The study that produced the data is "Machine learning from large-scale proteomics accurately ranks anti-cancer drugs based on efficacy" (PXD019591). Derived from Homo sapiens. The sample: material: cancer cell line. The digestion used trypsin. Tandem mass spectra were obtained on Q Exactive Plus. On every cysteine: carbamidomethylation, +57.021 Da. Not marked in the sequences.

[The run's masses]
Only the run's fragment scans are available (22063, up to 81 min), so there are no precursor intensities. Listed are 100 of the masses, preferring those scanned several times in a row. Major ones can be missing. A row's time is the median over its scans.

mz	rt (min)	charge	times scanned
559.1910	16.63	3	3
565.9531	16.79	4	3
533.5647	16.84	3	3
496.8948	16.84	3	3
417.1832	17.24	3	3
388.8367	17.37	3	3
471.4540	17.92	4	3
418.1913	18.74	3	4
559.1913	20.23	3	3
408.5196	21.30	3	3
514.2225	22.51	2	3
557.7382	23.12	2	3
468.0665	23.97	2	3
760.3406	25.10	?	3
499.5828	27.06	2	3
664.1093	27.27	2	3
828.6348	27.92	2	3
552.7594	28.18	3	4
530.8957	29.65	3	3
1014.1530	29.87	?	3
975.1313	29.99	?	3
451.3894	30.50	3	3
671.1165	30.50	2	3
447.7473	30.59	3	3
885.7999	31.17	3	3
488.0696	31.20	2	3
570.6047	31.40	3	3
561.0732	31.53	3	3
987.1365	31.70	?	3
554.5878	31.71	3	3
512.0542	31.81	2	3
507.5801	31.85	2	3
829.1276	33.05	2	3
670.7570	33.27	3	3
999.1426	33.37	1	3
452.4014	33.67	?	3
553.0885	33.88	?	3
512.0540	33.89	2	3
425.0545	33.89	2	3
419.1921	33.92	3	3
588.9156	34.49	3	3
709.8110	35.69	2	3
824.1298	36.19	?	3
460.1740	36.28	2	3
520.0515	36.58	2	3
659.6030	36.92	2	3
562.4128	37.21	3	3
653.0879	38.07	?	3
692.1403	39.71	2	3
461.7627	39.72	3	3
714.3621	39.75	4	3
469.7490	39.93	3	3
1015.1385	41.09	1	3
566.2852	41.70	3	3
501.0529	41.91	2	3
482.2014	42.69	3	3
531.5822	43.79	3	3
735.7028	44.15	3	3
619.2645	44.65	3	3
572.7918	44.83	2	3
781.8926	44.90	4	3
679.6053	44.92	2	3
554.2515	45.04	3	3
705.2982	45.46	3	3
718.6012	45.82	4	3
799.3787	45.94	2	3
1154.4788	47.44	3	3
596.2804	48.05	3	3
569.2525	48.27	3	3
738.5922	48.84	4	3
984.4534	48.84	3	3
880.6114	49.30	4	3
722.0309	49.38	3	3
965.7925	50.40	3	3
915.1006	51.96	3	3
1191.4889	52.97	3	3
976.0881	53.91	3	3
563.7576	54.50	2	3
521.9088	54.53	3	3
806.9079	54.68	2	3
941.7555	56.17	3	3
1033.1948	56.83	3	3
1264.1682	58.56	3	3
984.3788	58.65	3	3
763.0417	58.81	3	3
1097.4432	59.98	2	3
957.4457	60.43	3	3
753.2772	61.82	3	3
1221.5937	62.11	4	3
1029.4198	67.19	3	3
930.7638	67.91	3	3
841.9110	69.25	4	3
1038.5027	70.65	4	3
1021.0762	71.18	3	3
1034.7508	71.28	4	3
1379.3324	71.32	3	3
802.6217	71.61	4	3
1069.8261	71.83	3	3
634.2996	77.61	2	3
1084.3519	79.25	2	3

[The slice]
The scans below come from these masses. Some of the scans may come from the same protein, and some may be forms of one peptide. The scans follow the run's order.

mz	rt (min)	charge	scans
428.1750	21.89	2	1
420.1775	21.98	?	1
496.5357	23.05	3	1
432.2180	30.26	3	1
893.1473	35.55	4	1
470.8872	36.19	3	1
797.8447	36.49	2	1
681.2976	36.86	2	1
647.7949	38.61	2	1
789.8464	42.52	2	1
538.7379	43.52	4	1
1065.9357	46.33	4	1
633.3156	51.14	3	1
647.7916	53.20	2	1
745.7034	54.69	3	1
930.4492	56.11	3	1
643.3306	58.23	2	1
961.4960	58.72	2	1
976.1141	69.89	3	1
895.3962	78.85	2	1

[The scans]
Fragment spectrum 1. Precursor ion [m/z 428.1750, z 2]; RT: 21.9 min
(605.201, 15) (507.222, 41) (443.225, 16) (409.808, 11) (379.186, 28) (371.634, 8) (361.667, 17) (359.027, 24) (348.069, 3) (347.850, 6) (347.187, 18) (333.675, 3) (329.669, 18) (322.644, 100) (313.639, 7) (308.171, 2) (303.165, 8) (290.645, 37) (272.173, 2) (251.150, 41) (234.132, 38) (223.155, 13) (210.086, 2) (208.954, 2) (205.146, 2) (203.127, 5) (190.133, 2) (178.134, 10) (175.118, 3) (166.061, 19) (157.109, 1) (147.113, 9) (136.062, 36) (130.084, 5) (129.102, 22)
Top hit: LHGM(+15.99)SS(+79.97)K [55%]; or LHGM(+15.99)S(+79.97)SK [45%]
Too few site-determining ions to place the modification firmly.
Fragment annotation, assuming the first:
| m/z | ion |
|---|---|
| 147.113 | y1 +K |
| 605.201 | y5 |
| 371.634 | y6^2+ +H |
| 251.150 | b2 +LH |
| 308.171 | b3 +G |
| 129.102 | y1-H2O |
| 130.084 | y1-NH3 |
| 303.165 | y3-H3PO4 |
| 507.222 | y5-H3PO4 |
| 322.644 | y6-H3PO4^2+ |
| 223.155 | a2 |
| 379.186 | precursor-H3PO4^2+ |

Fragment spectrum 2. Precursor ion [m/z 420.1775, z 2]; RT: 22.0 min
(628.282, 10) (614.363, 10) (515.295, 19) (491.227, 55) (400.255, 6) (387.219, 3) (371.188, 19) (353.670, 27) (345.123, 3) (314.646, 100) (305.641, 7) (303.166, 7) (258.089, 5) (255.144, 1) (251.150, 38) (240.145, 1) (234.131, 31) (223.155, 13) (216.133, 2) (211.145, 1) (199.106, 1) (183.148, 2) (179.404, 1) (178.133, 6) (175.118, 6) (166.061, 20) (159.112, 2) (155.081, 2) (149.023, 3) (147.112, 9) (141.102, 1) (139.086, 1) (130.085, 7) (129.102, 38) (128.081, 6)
Top hit: LHGMSS(+79.97)K [50%]; or LHGMS(+79.97)SK [45%]
Too few site-determining ions to place the modification firmly.
Fragment annotation, assuming the first:
| m/z | ion |
|---|---|
| 147.112 | y1 +K |
| 251.150 | b2 +LH |
| 129.102 | y1-H2O |
| 130.085 | y1-NH3 |
| 216.133 | y2-H3PO4 |
| 303.166 | y3-H3PO4 |
| 491.227 | y5-H3PO4 |
| 628.282 | y6-H3PO4 |
| 314.646 | y6-H3PO4^2+ |
| 223.155 | a2 |
| 371.188 | precursor-H3PO4^2+ |

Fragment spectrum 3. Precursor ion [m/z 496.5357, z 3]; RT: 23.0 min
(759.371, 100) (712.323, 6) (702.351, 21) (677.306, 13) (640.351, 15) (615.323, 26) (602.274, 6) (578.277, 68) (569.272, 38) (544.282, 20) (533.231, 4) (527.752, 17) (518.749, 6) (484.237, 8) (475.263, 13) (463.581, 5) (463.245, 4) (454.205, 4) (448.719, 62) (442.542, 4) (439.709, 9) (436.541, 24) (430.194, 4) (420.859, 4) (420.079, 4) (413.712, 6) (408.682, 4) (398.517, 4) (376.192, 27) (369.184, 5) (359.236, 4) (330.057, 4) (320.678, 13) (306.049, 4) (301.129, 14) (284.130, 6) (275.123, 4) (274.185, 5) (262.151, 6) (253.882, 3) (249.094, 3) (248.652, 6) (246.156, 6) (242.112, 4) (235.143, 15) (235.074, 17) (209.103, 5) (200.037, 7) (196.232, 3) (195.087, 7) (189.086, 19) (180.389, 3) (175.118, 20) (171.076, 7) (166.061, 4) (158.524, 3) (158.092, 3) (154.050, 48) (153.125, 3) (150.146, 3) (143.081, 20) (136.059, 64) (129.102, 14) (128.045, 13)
Top hit: SM(+15.99)TSAHGSAS(+79.97)VNSR [98%]
Fragment annotation:
| m/z | ion |
|---|---|
| 175.118 | y1 +R |
| 262.151 | y2 +S |
| 376.192 | y3 +N |
| 475.263 | y4 +V |
| 533.231 | y10^2+ |
| 235.074 | b2 +SM(+15.99) |
| 158.092 | y1-NH3 |
| 544.282 | y5-H3PO4 |
| 615.323 | y6-H3PO4 |
| 702.351 | y7-H3PO4 |
| 759.371 | y8-H3PO4 |
| 448.719 | y9-H3PO4^2+ |
| 484.237 | y10-H3PO4^2+ |
| 527.752 | y11-H3PO4^2+ |
| 578.277 | y12-H3PO4^2+ |
| 171.076 | b2-CH4SO |
| 430.194 | b5-CH4SO |
| 189.086 | internal TS |
| 195.087 | internal HG |
| 209.103 | internal AH |

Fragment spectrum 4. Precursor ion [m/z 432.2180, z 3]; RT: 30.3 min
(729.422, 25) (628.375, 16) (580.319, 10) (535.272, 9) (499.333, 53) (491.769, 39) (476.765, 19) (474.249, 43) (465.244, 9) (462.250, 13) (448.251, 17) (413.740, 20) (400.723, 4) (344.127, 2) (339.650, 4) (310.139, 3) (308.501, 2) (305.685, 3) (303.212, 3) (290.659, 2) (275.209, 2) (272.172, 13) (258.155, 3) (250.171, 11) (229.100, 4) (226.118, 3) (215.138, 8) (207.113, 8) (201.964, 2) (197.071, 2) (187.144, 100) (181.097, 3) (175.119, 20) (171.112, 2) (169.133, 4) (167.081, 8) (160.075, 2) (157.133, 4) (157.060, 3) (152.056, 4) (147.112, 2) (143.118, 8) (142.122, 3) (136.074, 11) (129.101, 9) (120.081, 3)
Top hit: TLSS(+79.97)PTEPVKR [95%]
Fragment annotation:
| m/z | ion |
|---|---|
| 175.119 | y1 +R |
| 303.212 | y2 +K |
| 499.333 | y4 +PV |
| 250.171 | y4^2+ |
| 628.375 | y5 +E |
| 729.422 | y6 +T |
| 413.740 | y7^2+ +P |
| 215.138 | b2 +TL |
| 305.685 | y5-H2O^2+ |
| 448.251 | y8-H3PO4^2+ |
| 491.769 | y9-H3PO4^2+ |
| 187.144 | a2 |

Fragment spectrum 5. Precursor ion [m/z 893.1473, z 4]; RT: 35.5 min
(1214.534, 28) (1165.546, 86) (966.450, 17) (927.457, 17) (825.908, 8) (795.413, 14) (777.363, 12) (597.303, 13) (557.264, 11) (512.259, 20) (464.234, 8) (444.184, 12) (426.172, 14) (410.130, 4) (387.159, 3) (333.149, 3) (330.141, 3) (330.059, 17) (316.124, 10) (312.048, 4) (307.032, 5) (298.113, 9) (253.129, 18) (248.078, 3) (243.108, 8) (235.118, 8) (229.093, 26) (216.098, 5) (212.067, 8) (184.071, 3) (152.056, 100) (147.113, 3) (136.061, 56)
Top hit: NNSQIASGQNQPQAAAGSHQLSMGQPHNAAGPS(+79.97)PH [60%]
Fragment annotation:
| m/z | ion |
|---|---|
| 253.129 | y2 +PH |
| 1214.534 | y24^2+ |
| 229.093 | b2 +NN |
| 316.124 | b3 +S |
| 444.184 | b4 +Q |
| 557.264 | b5 +I |
| 235.118 | y2-H2O |
| 966.450 | y10-H3PO4 |
| 1165.546 | y24-H3PO4^2+ |
| 212.067 | b2-NH3 |
| 298.113 | b3-H2O |
| 426.172 | b4-H2O |
| 216.098 | internal SQ |
| 243.108 | internal QN |
| 330.141 | internal NSQ |
| 387.159 | internal SGQN |

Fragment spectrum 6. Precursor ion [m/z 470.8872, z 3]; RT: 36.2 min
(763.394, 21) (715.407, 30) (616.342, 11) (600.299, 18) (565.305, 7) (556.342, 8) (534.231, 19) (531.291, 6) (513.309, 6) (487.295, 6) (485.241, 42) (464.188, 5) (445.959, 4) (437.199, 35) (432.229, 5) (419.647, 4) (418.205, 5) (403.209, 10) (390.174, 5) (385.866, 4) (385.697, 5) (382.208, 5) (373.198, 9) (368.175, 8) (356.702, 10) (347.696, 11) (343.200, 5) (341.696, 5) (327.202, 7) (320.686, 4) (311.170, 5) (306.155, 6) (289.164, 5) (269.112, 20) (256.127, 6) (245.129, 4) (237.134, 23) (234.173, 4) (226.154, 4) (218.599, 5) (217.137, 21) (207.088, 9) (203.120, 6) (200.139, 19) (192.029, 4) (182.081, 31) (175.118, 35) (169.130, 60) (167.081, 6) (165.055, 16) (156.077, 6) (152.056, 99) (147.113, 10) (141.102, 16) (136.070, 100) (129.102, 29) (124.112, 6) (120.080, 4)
Top hit: IMVHS(+79.97)PTKPASY [99%]
Fragment annotation:
| m/z | ion |
|---|---|
| 182.081 | y1 +Y |
| 269.112 | y2 +S |
| 437.199 | y4 +PA |
| 565.305 | y5 +K |
| 763.394 | y7 +PT |
| 382.208 | y7^2+ |
| 534.231 | y9^2+ +HS(+79.97) |
| 245.129 | b2 +IM |
| 373.198 | y7-H2O^2+ |
| 485.241 | y9-H3PO4^2+ |
| 600.299 | y11-H3PO4^2+ |
| 217.137 | a2 |
| 256.127 | internal PAS |
| 327.202 | internal PTK |
| 368.175 | internal MVH |

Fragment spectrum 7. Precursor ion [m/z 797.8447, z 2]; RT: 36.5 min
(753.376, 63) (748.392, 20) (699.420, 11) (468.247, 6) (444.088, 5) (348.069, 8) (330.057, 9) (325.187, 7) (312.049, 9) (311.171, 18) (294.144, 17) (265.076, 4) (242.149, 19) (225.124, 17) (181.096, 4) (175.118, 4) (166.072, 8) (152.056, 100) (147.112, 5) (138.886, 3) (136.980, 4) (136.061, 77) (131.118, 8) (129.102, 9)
Top hit: LQSAGS(+79.97)AM(+15.99)PTSSSFK [50%]; or LQS(+79.97)AGSAM(+15.99)PTSSSFK [35%]
Too few site-determining ions to place the modification firmly.
Fragment annotation, assuming the first:
| m/z | ion |
|---|---|
| 147.112 | y1 +K |
| 468.247 | y4 +SSF |
| 753.376 | y7 +PTS |
| 242.149 | b2 +LQ |
| 129.102 | y1-H2O |
| 225.124 | b2-NH3 |
| 311.171 | b3-H2O |

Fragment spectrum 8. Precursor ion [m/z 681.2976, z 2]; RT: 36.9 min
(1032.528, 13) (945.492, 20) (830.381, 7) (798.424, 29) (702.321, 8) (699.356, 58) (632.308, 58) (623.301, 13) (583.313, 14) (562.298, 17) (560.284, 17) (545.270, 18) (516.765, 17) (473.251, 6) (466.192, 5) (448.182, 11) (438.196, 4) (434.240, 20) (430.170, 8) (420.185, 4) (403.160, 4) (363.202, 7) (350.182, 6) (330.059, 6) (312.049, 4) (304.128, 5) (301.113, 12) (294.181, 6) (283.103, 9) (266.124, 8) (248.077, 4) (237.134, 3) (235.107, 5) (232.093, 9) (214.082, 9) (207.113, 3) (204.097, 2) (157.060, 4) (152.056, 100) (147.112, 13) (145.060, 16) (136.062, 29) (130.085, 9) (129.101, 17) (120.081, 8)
Top hit: SGSSFVHQAS(+79.97)FK [99%]
Fragment annotation:
| m/z | ion |
|---|---|
| 147.112 | y1 +K |
| 294.181 | y2 +F |
| 145.060 | b2 +SG |
| 232.093 | b3 +S |
| 466.192 | b5 +SF |
| 702.321 | b7 +VH |
| 830.381 | b8 +Q |
| 129.101 | y1-H2O |
| 130.085 | y1-NH3 |
| 363.202 | y3-H3PO4 |
| 434.240 | y4-H3PO4 |
| 562.298 | y5-H3PO4 |
| 699.356 | y6-H3PO4 |
| 350.182 | y6-H3PO4^2+ |
| 798.424 | y7-H3PO4 |
| 945.492 | y8-H3PO4 |
| 473.251 | y8-H3PO4^2+ |
| 1032.528 | y9-H3PO4 |
| 516.765 | y9-H3PO4^2+ |
| 560.284 | y10-H3PO4^2+ |
| 214.082 | b3-H2O |
| 301.113 | b4-H2O |
| 448.182 | b5-H2O |
| 204.097 | a3 |
| 438.196 | a5 |
| 632.308 | precursor-H3PO4^2+ |
| 207.113 | internal SF-CO |
| 235.107 | internal SF |
| 237.134 | internal VH |
| 266.124 | internal HQ |
| 120.081 | F immonium |

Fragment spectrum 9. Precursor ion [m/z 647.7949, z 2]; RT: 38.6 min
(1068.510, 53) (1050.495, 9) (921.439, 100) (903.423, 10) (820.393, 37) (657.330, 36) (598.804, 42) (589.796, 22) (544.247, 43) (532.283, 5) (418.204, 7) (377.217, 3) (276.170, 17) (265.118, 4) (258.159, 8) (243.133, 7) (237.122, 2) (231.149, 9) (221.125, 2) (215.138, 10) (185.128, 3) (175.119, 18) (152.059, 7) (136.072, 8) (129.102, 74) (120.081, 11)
Top hit: KFTYLGS(+79.97)QDR [65%]
Fragment annotation:
| m/z | ion |
|---|---|
| 175.119 | y1 +R |
| 418.204 | y3 +QD |
| 276.170 | b2 +KF |
| 377.217 | b3 +T |
| 544.247 | y5-H3PO4 |
| 657.330 | y6-H3PO4 |
| 820.393 | y7-H3PO4 |
| 921.439 | y8-H3PO4 |
| 1068.510 | y9-H3PO4 |
| 258.159 | b2-H2O |
| 598.804 | precursor-H3PO4^2+ |
| 237.122 | internal TY-CO |
| 265.118 | internal TY |
| 120.081 | F immonium |

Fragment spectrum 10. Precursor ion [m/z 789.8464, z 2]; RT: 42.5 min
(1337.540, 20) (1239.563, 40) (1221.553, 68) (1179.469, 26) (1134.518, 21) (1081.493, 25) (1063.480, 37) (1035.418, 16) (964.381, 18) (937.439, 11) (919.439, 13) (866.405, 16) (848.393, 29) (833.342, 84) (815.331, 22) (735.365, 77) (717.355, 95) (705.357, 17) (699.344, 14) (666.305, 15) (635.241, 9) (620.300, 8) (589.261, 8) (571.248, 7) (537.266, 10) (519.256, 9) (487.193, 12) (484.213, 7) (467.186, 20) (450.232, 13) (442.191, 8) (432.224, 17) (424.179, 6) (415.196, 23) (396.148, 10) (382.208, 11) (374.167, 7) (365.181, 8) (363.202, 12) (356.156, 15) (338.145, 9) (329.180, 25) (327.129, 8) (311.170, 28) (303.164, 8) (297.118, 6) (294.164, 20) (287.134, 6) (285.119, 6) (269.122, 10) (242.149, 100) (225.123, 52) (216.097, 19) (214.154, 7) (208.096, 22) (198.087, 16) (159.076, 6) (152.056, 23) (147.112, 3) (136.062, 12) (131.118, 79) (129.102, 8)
Top hit: LQSAGSAMPTSSS(+79.97)FK [75%]; or LQSAGSAMPTSS(+79.97)SFK [15%]; or LQSAGSAMPTS(+79.97)SSFK [5%]
Too few site-determining ions to place the modification firmly.
Fragment annotation, assuming the first:
| m/z | ion |
|---|---|
| 147.112 | y1 +K |
| 635.241 | y5 |
| 833.342 | y7 +PT |
| 964.381 | y8 +M |
| 1035.418 | y9 +A |
| 1179.469 | y11 +GS |
| 1337.540 | y13 +SA |
| 242.149 | b2 +LQ |
| 329.180 | b3 +S |
| 129.102 | y1-H2O |
| 363.202 | y3-H3PO4 |
| 450.232 | y4-H3PO4 |
| 537.266 | y5-H3PO4 |
| 735.365 | y7-H3PO4 |
| 815.331 | y7-H2O |
| 866.405 | y8-H3PO4 |
| 937.439 | y9-H3PO4 |
| 1081.493 | y11-H3PO4 |
| 1239.563 | y13-H3PO4 |
| 225.123 | b2-NH3 |
| 311.170 | b3-H2O |
| 382.208 | b4-H2O |
| 214.154 | a2 |
| 159.076 | internal SA |
| 198.087 | internal QS-H2O |
| 216.097 | internal QS |
| 269.122 | internal QSA-H2O |
| 287.134 | internal QSA |

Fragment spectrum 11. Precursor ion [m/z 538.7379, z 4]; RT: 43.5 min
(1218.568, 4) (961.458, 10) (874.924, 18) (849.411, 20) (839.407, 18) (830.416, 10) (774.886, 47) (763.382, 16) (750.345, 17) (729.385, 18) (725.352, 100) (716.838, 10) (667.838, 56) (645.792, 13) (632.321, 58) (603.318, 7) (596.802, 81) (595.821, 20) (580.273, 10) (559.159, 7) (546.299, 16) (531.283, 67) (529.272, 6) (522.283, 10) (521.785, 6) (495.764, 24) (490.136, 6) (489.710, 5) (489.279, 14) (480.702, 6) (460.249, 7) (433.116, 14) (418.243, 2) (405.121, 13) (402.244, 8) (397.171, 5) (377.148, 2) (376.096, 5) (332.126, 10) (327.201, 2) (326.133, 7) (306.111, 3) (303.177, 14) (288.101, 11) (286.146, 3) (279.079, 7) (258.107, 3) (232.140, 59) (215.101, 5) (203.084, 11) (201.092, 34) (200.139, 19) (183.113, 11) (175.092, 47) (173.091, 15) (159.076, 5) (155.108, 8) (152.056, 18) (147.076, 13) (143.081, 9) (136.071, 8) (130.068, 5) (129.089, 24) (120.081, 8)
Top hit: SSMAEVDAAMAARPHS(+79.97)IDGR [99%]
Fragment annotation:
| m/z | ion |
|---|---|
| 232.140 | y2 +GR |
| 460.249 | y4 +ID |
| 580.273 | y10^2+ |
| 645.792 | y11^2+ +M |
| 306.111 | b3 +SSM |
| 377.148 | b4 +A |
| 529.272 | y5-H3PO4 |
| 763.382 | y7-H3PO4 |
| 495.764 | y9-H3PO4^2+ |
| 531.283 | y10-H3PO4^2+ |
| 596.802 | y11-H3PO4^2+ |
| 632.321 | y12-H3PO4^2+ |
| 667.838 | y13-H3PO4^2+ |
| 725.352 | y14-H3PO4^2+ |
| 774.886 | y15-H3PO4^2+ |
| 839.407 | y16-H3PO4^2+ |
| 874.924 | y17-H3PO4^2+ |
| 288.101 | b3-H2O |
| 147.076 | a2 |
| 143.081 | internal AA |
| 203.084 | internal MA |
| 215.101 | internal VD |
| 258.107 | internal DAA |
| 332.126 | internal MAE |

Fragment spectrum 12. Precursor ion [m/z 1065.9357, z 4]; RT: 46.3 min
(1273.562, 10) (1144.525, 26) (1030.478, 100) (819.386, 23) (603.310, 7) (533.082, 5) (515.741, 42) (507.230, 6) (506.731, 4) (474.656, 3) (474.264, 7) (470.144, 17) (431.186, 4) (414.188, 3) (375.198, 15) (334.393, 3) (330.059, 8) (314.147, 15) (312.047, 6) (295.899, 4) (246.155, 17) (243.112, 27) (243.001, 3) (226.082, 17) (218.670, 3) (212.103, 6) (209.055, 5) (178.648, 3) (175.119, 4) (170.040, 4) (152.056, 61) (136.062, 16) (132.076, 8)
Top hit: no peptide assigned

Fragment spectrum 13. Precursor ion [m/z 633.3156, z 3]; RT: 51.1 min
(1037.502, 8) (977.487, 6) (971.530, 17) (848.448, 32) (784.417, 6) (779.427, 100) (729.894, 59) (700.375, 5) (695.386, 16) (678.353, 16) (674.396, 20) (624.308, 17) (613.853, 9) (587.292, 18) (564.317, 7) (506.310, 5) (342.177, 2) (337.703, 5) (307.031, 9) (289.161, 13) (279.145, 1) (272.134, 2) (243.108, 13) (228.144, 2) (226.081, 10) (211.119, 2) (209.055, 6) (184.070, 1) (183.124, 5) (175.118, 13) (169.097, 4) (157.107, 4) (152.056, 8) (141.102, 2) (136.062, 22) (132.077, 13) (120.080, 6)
Top hit: NQVS(+79.97)YVRPAEPAFLAR [99%]
Fragment annotation:
| m/z | ion |
|---|---|
| 175.118 | y1 +R |
| 506.310 | y4 +FLA |
| 674.396 | y6 +PA |
| 337.703 | y6^2+ |
| 971.530 | y9 +PAE |
| 564.317 | y10^2+ +R |
| 613.853 | y11^2+ +V |
| 695.386 | y12^2+ +Y |
| 243.108 | b2 +NQ |
| 342.177 | b3 +V |
| 157.107 | y1-H2O |
| 228.144 | y2-H2O |
| 729.894 | y13-H3PO4^2+ |
| 779.427 | y14-H3PO4^2+ |
| 226.081 | b2-NH3 |
| 141.102 | internal PA-CO |
| 169.097 | internal PA |
| 120.080 | F immonium |

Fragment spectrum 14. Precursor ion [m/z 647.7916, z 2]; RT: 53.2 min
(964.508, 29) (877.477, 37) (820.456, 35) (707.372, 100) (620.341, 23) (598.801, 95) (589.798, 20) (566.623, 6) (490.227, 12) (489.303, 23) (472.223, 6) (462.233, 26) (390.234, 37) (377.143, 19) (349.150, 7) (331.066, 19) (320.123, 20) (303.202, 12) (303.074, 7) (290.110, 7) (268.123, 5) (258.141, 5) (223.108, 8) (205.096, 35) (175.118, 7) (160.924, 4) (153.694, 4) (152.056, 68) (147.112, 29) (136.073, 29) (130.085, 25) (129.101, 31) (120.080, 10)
Top hit: S(+79.97)YSGLSMVSGVK [99%]
Fragment annotation:
| m/z | ion |
|---|---|
| 147.112 | y1 +K |
| 303.202 | y3 +GV |
| 390.234 | y4 +S |
| 489.303 | y5 +V |
| 620.341 | y6 +M |
| 707.372 | y7 +S |
| 820.456 | y8 +L |
| 877.477 | y9 +G |
| 964.508 | y10 +S |
| 331.066 | b2 +S(+79.97)Y |
| 129.101 | y1-H2O |
| 130.085 | y1-NH3 |
| 320.123 | b3-H3PO4 |
| 377.143 | b4-H3PO4 |
| 490.227 | b5-H3PO4 |
| 303.074 | a2 |
| 598.801 | precursor-H3PO4^2+ |

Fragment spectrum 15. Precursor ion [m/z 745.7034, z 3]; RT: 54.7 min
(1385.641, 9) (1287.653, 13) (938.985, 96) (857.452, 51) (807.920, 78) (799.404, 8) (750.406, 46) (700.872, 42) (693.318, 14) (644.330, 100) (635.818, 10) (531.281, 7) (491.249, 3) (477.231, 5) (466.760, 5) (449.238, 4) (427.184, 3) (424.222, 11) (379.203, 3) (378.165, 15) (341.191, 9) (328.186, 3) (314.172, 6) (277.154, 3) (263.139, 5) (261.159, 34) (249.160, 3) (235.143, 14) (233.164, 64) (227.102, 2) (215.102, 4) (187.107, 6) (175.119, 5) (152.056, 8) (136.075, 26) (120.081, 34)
Top hit: FIYVDVLPEEAVGHARPS(+79.97)R [99%]
Fragment annotation:
| m/z | ion |
|---|---|
| 175.119 | y1 +R |
| 1385.641 | y12 |
| 693.318 | y12^2+ |
| 799.404 | y14^2+ +VL |
| 261.159 | b2 +FI |
| 424.222 | b3 +Y |
| 341.191 | y3-H3PO4 |
| 466.760 | y9-H3PO4^2+ |
| 531.281 | y10-H3PO4^2+ |
| 1287.653 | y12-H3PO4 |
| 644.330 | y12-H3PO4^2+ |
| 700.872 | y13-H3PO4^2+ |
| 750.406 | y14-H3PO4^2+ |
| 807.920 | y15-H3PO4^2+ |
| 857.452 | y16-H3PO4^2+ |
| 938.985 | b17-NH3^2+ |
| 233.164 | a2 |
| 187.107 | internal VD-CO |
| 215.102 | internal VD |
| 227.102 | internal PE |
| 235.143 | internal YV-CO |
| 249.160 | internal IY-CO |
| 263.139 | internal YV |
| 277.154 | internal IY |
| 314.172 | internal VDV |
| 328.186 | internal DVL |
| 378.165 | internal YVD |
| 427.184 | internal PEEA |
| 477.231 | internal YVDV |
| 491.249 | internal IYVD |
| 120.081 | F immonium |
| 136.075 | Y immonium |

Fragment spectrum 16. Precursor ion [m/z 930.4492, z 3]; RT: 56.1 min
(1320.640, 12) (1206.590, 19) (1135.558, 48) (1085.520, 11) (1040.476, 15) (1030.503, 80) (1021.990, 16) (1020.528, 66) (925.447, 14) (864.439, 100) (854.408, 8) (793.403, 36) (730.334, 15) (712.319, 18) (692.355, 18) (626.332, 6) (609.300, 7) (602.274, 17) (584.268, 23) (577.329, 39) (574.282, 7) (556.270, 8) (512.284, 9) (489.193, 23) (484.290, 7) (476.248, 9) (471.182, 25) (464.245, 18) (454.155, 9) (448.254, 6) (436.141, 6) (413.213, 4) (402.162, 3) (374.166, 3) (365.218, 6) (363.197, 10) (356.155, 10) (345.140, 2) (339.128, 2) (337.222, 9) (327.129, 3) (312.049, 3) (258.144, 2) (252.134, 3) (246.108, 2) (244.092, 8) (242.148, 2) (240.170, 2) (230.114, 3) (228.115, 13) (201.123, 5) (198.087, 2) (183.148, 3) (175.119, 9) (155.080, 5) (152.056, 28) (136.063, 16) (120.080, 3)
Top hit: SGTQDIQPGPLFNNNADGVATDITSTR [99%]
Fragment annotation:
| m/z | ion |
|---|---|
| 175.119 | y1 +R |
| 363.197 | y3 +ST |
| 464.245 | y4 +T |
| 577.329 | y5 +I |
| 692.355 | y6 +D |
| 793.403 | y7 +T |
| 864.439 | y8 +A |
| 1020.528 | y10 +GV |
| 1135.558 | y11 +D |
| 1206.590 | y12 +A |
| 1320.640 | y13 +N |
| 1030.503 | y20^2+ |
| 246.108 | b3 +SGT |
| 374.166 | b4 +Q |
| 489.193 | b5 +D |
| 602.274 | b6 +I |
| 730.334 | b7 +Q |
| 1021.990 | y20-NH3^2+ |
| 1085.520 | y21-H2O^2+ |
| 356.155 | b4-H2O |
| 471.182 | b5-H2O |
| 584.268 | b6-H2O |
| 712.319 | b7-H2O |
| 574.282 | a6 |
| 155.080 | internal PG |
| 230.114 | internal TQ |
| 242.148 | internal IQ |
| 244.092 | internal QD |
| 252.134 | internal PGP |
| 327.129 | internal TQD-H2O |
| 345.140 | internal TQD |
| 365.218 | internal PGPL |
| 402.162 | internal GTQD |
| 512.284 | internal PGPLF |
| 626.332 | internal PGPLFN |
| 120.080 | F immonium |

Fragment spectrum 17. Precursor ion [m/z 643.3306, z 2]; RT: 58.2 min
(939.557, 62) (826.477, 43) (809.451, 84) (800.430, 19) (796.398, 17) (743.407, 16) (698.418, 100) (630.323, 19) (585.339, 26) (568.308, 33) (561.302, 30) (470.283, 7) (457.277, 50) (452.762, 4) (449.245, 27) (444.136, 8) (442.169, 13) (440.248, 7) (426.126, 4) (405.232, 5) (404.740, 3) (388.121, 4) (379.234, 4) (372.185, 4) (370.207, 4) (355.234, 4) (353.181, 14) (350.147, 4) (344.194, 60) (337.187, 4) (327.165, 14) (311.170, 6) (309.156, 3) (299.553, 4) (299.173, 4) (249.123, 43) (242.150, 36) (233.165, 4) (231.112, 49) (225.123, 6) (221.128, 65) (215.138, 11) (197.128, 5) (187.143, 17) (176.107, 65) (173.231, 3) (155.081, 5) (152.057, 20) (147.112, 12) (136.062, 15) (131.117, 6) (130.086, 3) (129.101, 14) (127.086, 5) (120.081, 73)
Top hit: FTIQLQLS(+79.97)QK [99%]
Fragment annotation:
| m/z | ion |
|---|---|
| 147.112 | y1 +K |
| 442.169 | y3 +S(+79.97)Q |
| 796.398 | y6 +LQL |
| 249.123 | b2 +FT |
| 129.101 | y1-H2O |
| 130.086 | y1-NH3 |
| 457.277 | y4-H3PO4 |
| 698.418 | y6-H3PO4 |
| 939.557 | y8-H3PO4 |
| 470.283 | y8-H3PO4^2+ |
| 231.112 | b2-H2O |
| 344.194 | b3-H2O |
| 585.339 | b5-H2O |
| 826.477 | b7-H2O |
| 221.128 | a2 |
| 187.143 | internal TI-CO |
| 197.128 | internal TI-H2O |
| 215.138 | internal TI |
| 242.150 | internal IQ |
| 355.234 | internal IQL |
| 370.207 | internal QLQ |
| 120.081 | F immonium |

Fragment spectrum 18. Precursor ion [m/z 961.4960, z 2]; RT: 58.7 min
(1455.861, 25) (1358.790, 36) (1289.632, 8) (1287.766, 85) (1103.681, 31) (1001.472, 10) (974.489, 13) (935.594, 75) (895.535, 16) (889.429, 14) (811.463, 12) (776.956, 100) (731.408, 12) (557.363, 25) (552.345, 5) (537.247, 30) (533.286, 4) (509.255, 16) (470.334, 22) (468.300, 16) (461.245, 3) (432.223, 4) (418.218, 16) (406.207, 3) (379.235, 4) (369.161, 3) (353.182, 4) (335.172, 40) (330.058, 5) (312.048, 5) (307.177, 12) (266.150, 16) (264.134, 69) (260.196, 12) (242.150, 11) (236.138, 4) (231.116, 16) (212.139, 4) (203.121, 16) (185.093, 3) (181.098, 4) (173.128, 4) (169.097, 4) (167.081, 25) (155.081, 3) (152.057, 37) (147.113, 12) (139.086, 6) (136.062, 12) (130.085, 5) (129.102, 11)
Top hit: MAS(+79.97)PPAPSPAPPAISPIIK [99%]
Fragment annotation:
| m/z | ion |
|---|---|
| 147.113 | y1 +K |
| 260.196 | y2 +I |
| 470.334 | y4 +PI |
| 557.363 | y5 +S |
| 935.594 | y9 |
| 468.300 | y9^2+ |
| 1103.681 | y11 +PA |
| 552.345 | y11^2+ |
| 1287.766 | y13 +PS |
| 1358.790 | y14 +A |
| 1455.861 | y15 +P |
| 776.956 | y16^2+ +P |
| 129.102 | y1-H2O |
| 130.085 | y1-NH3 |
| 811.463 | y17-H3PO4^2+ |
| 369.161 | b4-H3PO4 |
| 537.247 | b6-H3PO4 |
| 889.429 | b10-H3PO4 |
| 167.081 | internal PS-H2O |
| 169.097 | internal PA |
| 185.093 | internal PS |
| 266.150 | internal PPA |
| 353.182 | internal PAPS |
| 379.235 | internal PPAI |

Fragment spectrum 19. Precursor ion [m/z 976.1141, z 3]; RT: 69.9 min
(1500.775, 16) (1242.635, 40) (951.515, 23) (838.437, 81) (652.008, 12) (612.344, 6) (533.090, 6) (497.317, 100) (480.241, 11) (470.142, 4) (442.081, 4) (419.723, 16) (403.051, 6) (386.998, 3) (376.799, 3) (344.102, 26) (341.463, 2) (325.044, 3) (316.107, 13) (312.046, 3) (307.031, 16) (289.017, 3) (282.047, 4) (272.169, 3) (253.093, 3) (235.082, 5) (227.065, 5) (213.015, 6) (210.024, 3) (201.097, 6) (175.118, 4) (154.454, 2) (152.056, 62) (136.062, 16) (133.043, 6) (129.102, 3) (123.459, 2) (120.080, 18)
Top hit: NS(+79.97)CPGPLDSSAFLSSDFLLPEDPKPR [85%]
Fragment annotation:
| m/z | ion |
|---|---|
| 175.118 | y1 +R |
| 272.169 | y2 +P |
| 497.317 | y4 +PK |
| 612.344 | y5 +D |
| 838.437 | y7 +PE |
| 419.723 | y7^2+ |
| 951.515 | y8 +L |
| 1500.775 | y13 |
| 282.047 | b2 +NS(+79.97) |
| 442.081 | b3 +C |
| 344.102 | b3-H3PO4 |
| 480.241 | internal PGPLD |
| 120.080 | F immonium |
| 133.043 | C(cam) immonium |

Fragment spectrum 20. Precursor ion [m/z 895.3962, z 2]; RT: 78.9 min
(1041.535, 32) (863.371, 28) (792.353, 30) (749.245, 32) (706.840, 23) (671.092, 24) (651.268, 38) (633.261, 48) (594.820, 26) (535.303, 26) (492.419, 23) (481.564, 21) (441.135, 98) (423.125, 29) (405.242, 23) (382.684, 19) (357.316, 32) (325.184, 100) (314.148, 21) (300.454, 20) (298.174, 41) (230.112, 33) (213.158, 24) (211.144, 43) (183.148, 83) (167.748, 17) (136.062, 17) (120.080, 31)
Top hit: VLTQMGSPLNPIS(+79.97)S(+79.97)VS [30%]; or VLTQMGSPLNPISS(+79.97)VS(+79.97) [20%]; or VLTQMGSPLNPIS(+79.97)SVS(+79.97) [10%]
Too few site-determining ions to place the modification firmly.
Fragment annotation, assuming the first:
| m/z | ion |
|---|---|
| 749.245 | y6 |
| 213.158 | b2 +VL |
| 1041.535 | b10 |
| 441.135 | y4-H3PO4 |
| 651.268 | y6-H3PO4 |
| 298.174 | internal SPL |

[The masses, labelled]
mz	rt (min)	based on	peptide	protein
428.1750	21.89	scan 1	LHGM(+15.99)SS(+79.97)K (site uncertain)	GPATCH2
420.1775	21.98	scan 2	LHGMSS(+79.97)K (site uncertain)	GPATCH2
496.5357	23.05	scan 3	SM(+15.99)TSAHGSAS(+79.97)VNSR	CEP170
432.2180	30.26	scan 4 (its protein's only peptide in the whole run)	TLSS(+79.97)PTEPVKR	PSMB10 (rests on one peptide)
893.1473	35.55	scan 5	NNSQIASGQNQPQAAAGSHQLSMGQPHNAAGPS(+79.97)PH (uncertain)	ARHGAP17, if the peptide is right
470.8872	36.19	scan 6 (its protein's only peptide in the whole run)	IMVHS(+79.97)PTKPASY	MYSM1 (rests on one peptide)
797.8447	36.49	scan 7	LQSAGS(+79.97)AM(+15.99)PTSSSFK (site uncertain)	CEP170
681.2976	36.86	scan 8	SGSSFVHQAS(+79.97)FK	RANBP2
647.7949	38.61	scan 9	KFTYLGS(+79.97)QDR (uncertain)	ZC3HAV1, if the peptide is right
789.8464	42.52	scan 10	LQSAGSAMPTSSS(+79.97)FK (site uncertain)	CEP170
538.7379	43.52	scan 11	SSMAEVDAAMAARPHS(+79.97)IDGR	HNRNPA2B1
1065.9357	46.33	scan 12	unassigned	-
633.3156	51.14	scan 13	NQVS(+79.97)YVRPAEPAFLAR	KIAA1143
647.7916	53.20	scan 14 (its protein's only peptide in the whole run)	S(+79.97)YSGLSMVSGVK	SPAST (rests on one peptide)
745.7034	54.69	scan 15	FIYVDVLPEEAVGHARPS(+79.97)R	SASH3
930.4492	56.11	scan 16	SGTQDIQPGPLFNNNADGVATDITSTR	ZC3HAV1
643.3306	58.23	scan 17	FTIQLQLS(+79.97)QK	CEP170
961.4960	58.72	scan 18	MAS(+79.97)PPAPSPAPPAISPIIK	CDC42EP1
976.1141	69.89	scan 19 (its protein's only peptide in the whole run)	NS(+79.97)CPGPLDSSAFLSSDFLLPEDPKPR	MLXIPL (rests on one peptide)
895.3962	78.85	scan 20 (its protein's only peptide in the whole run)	VLTQMGSPLNPIS(+79.97)S(+79.97)VS (only a guess)	SMAD5, if the peptide is right (rests on one peptide)

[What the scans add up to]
- Scans 3, 7, 10 and 17: 3 peptides of Centrosomal protein of 170 kDa (CEP170, Q5SW79). These scans cover residues 115-124, 1216-1229 and 1268-1282 of its 1584 residues.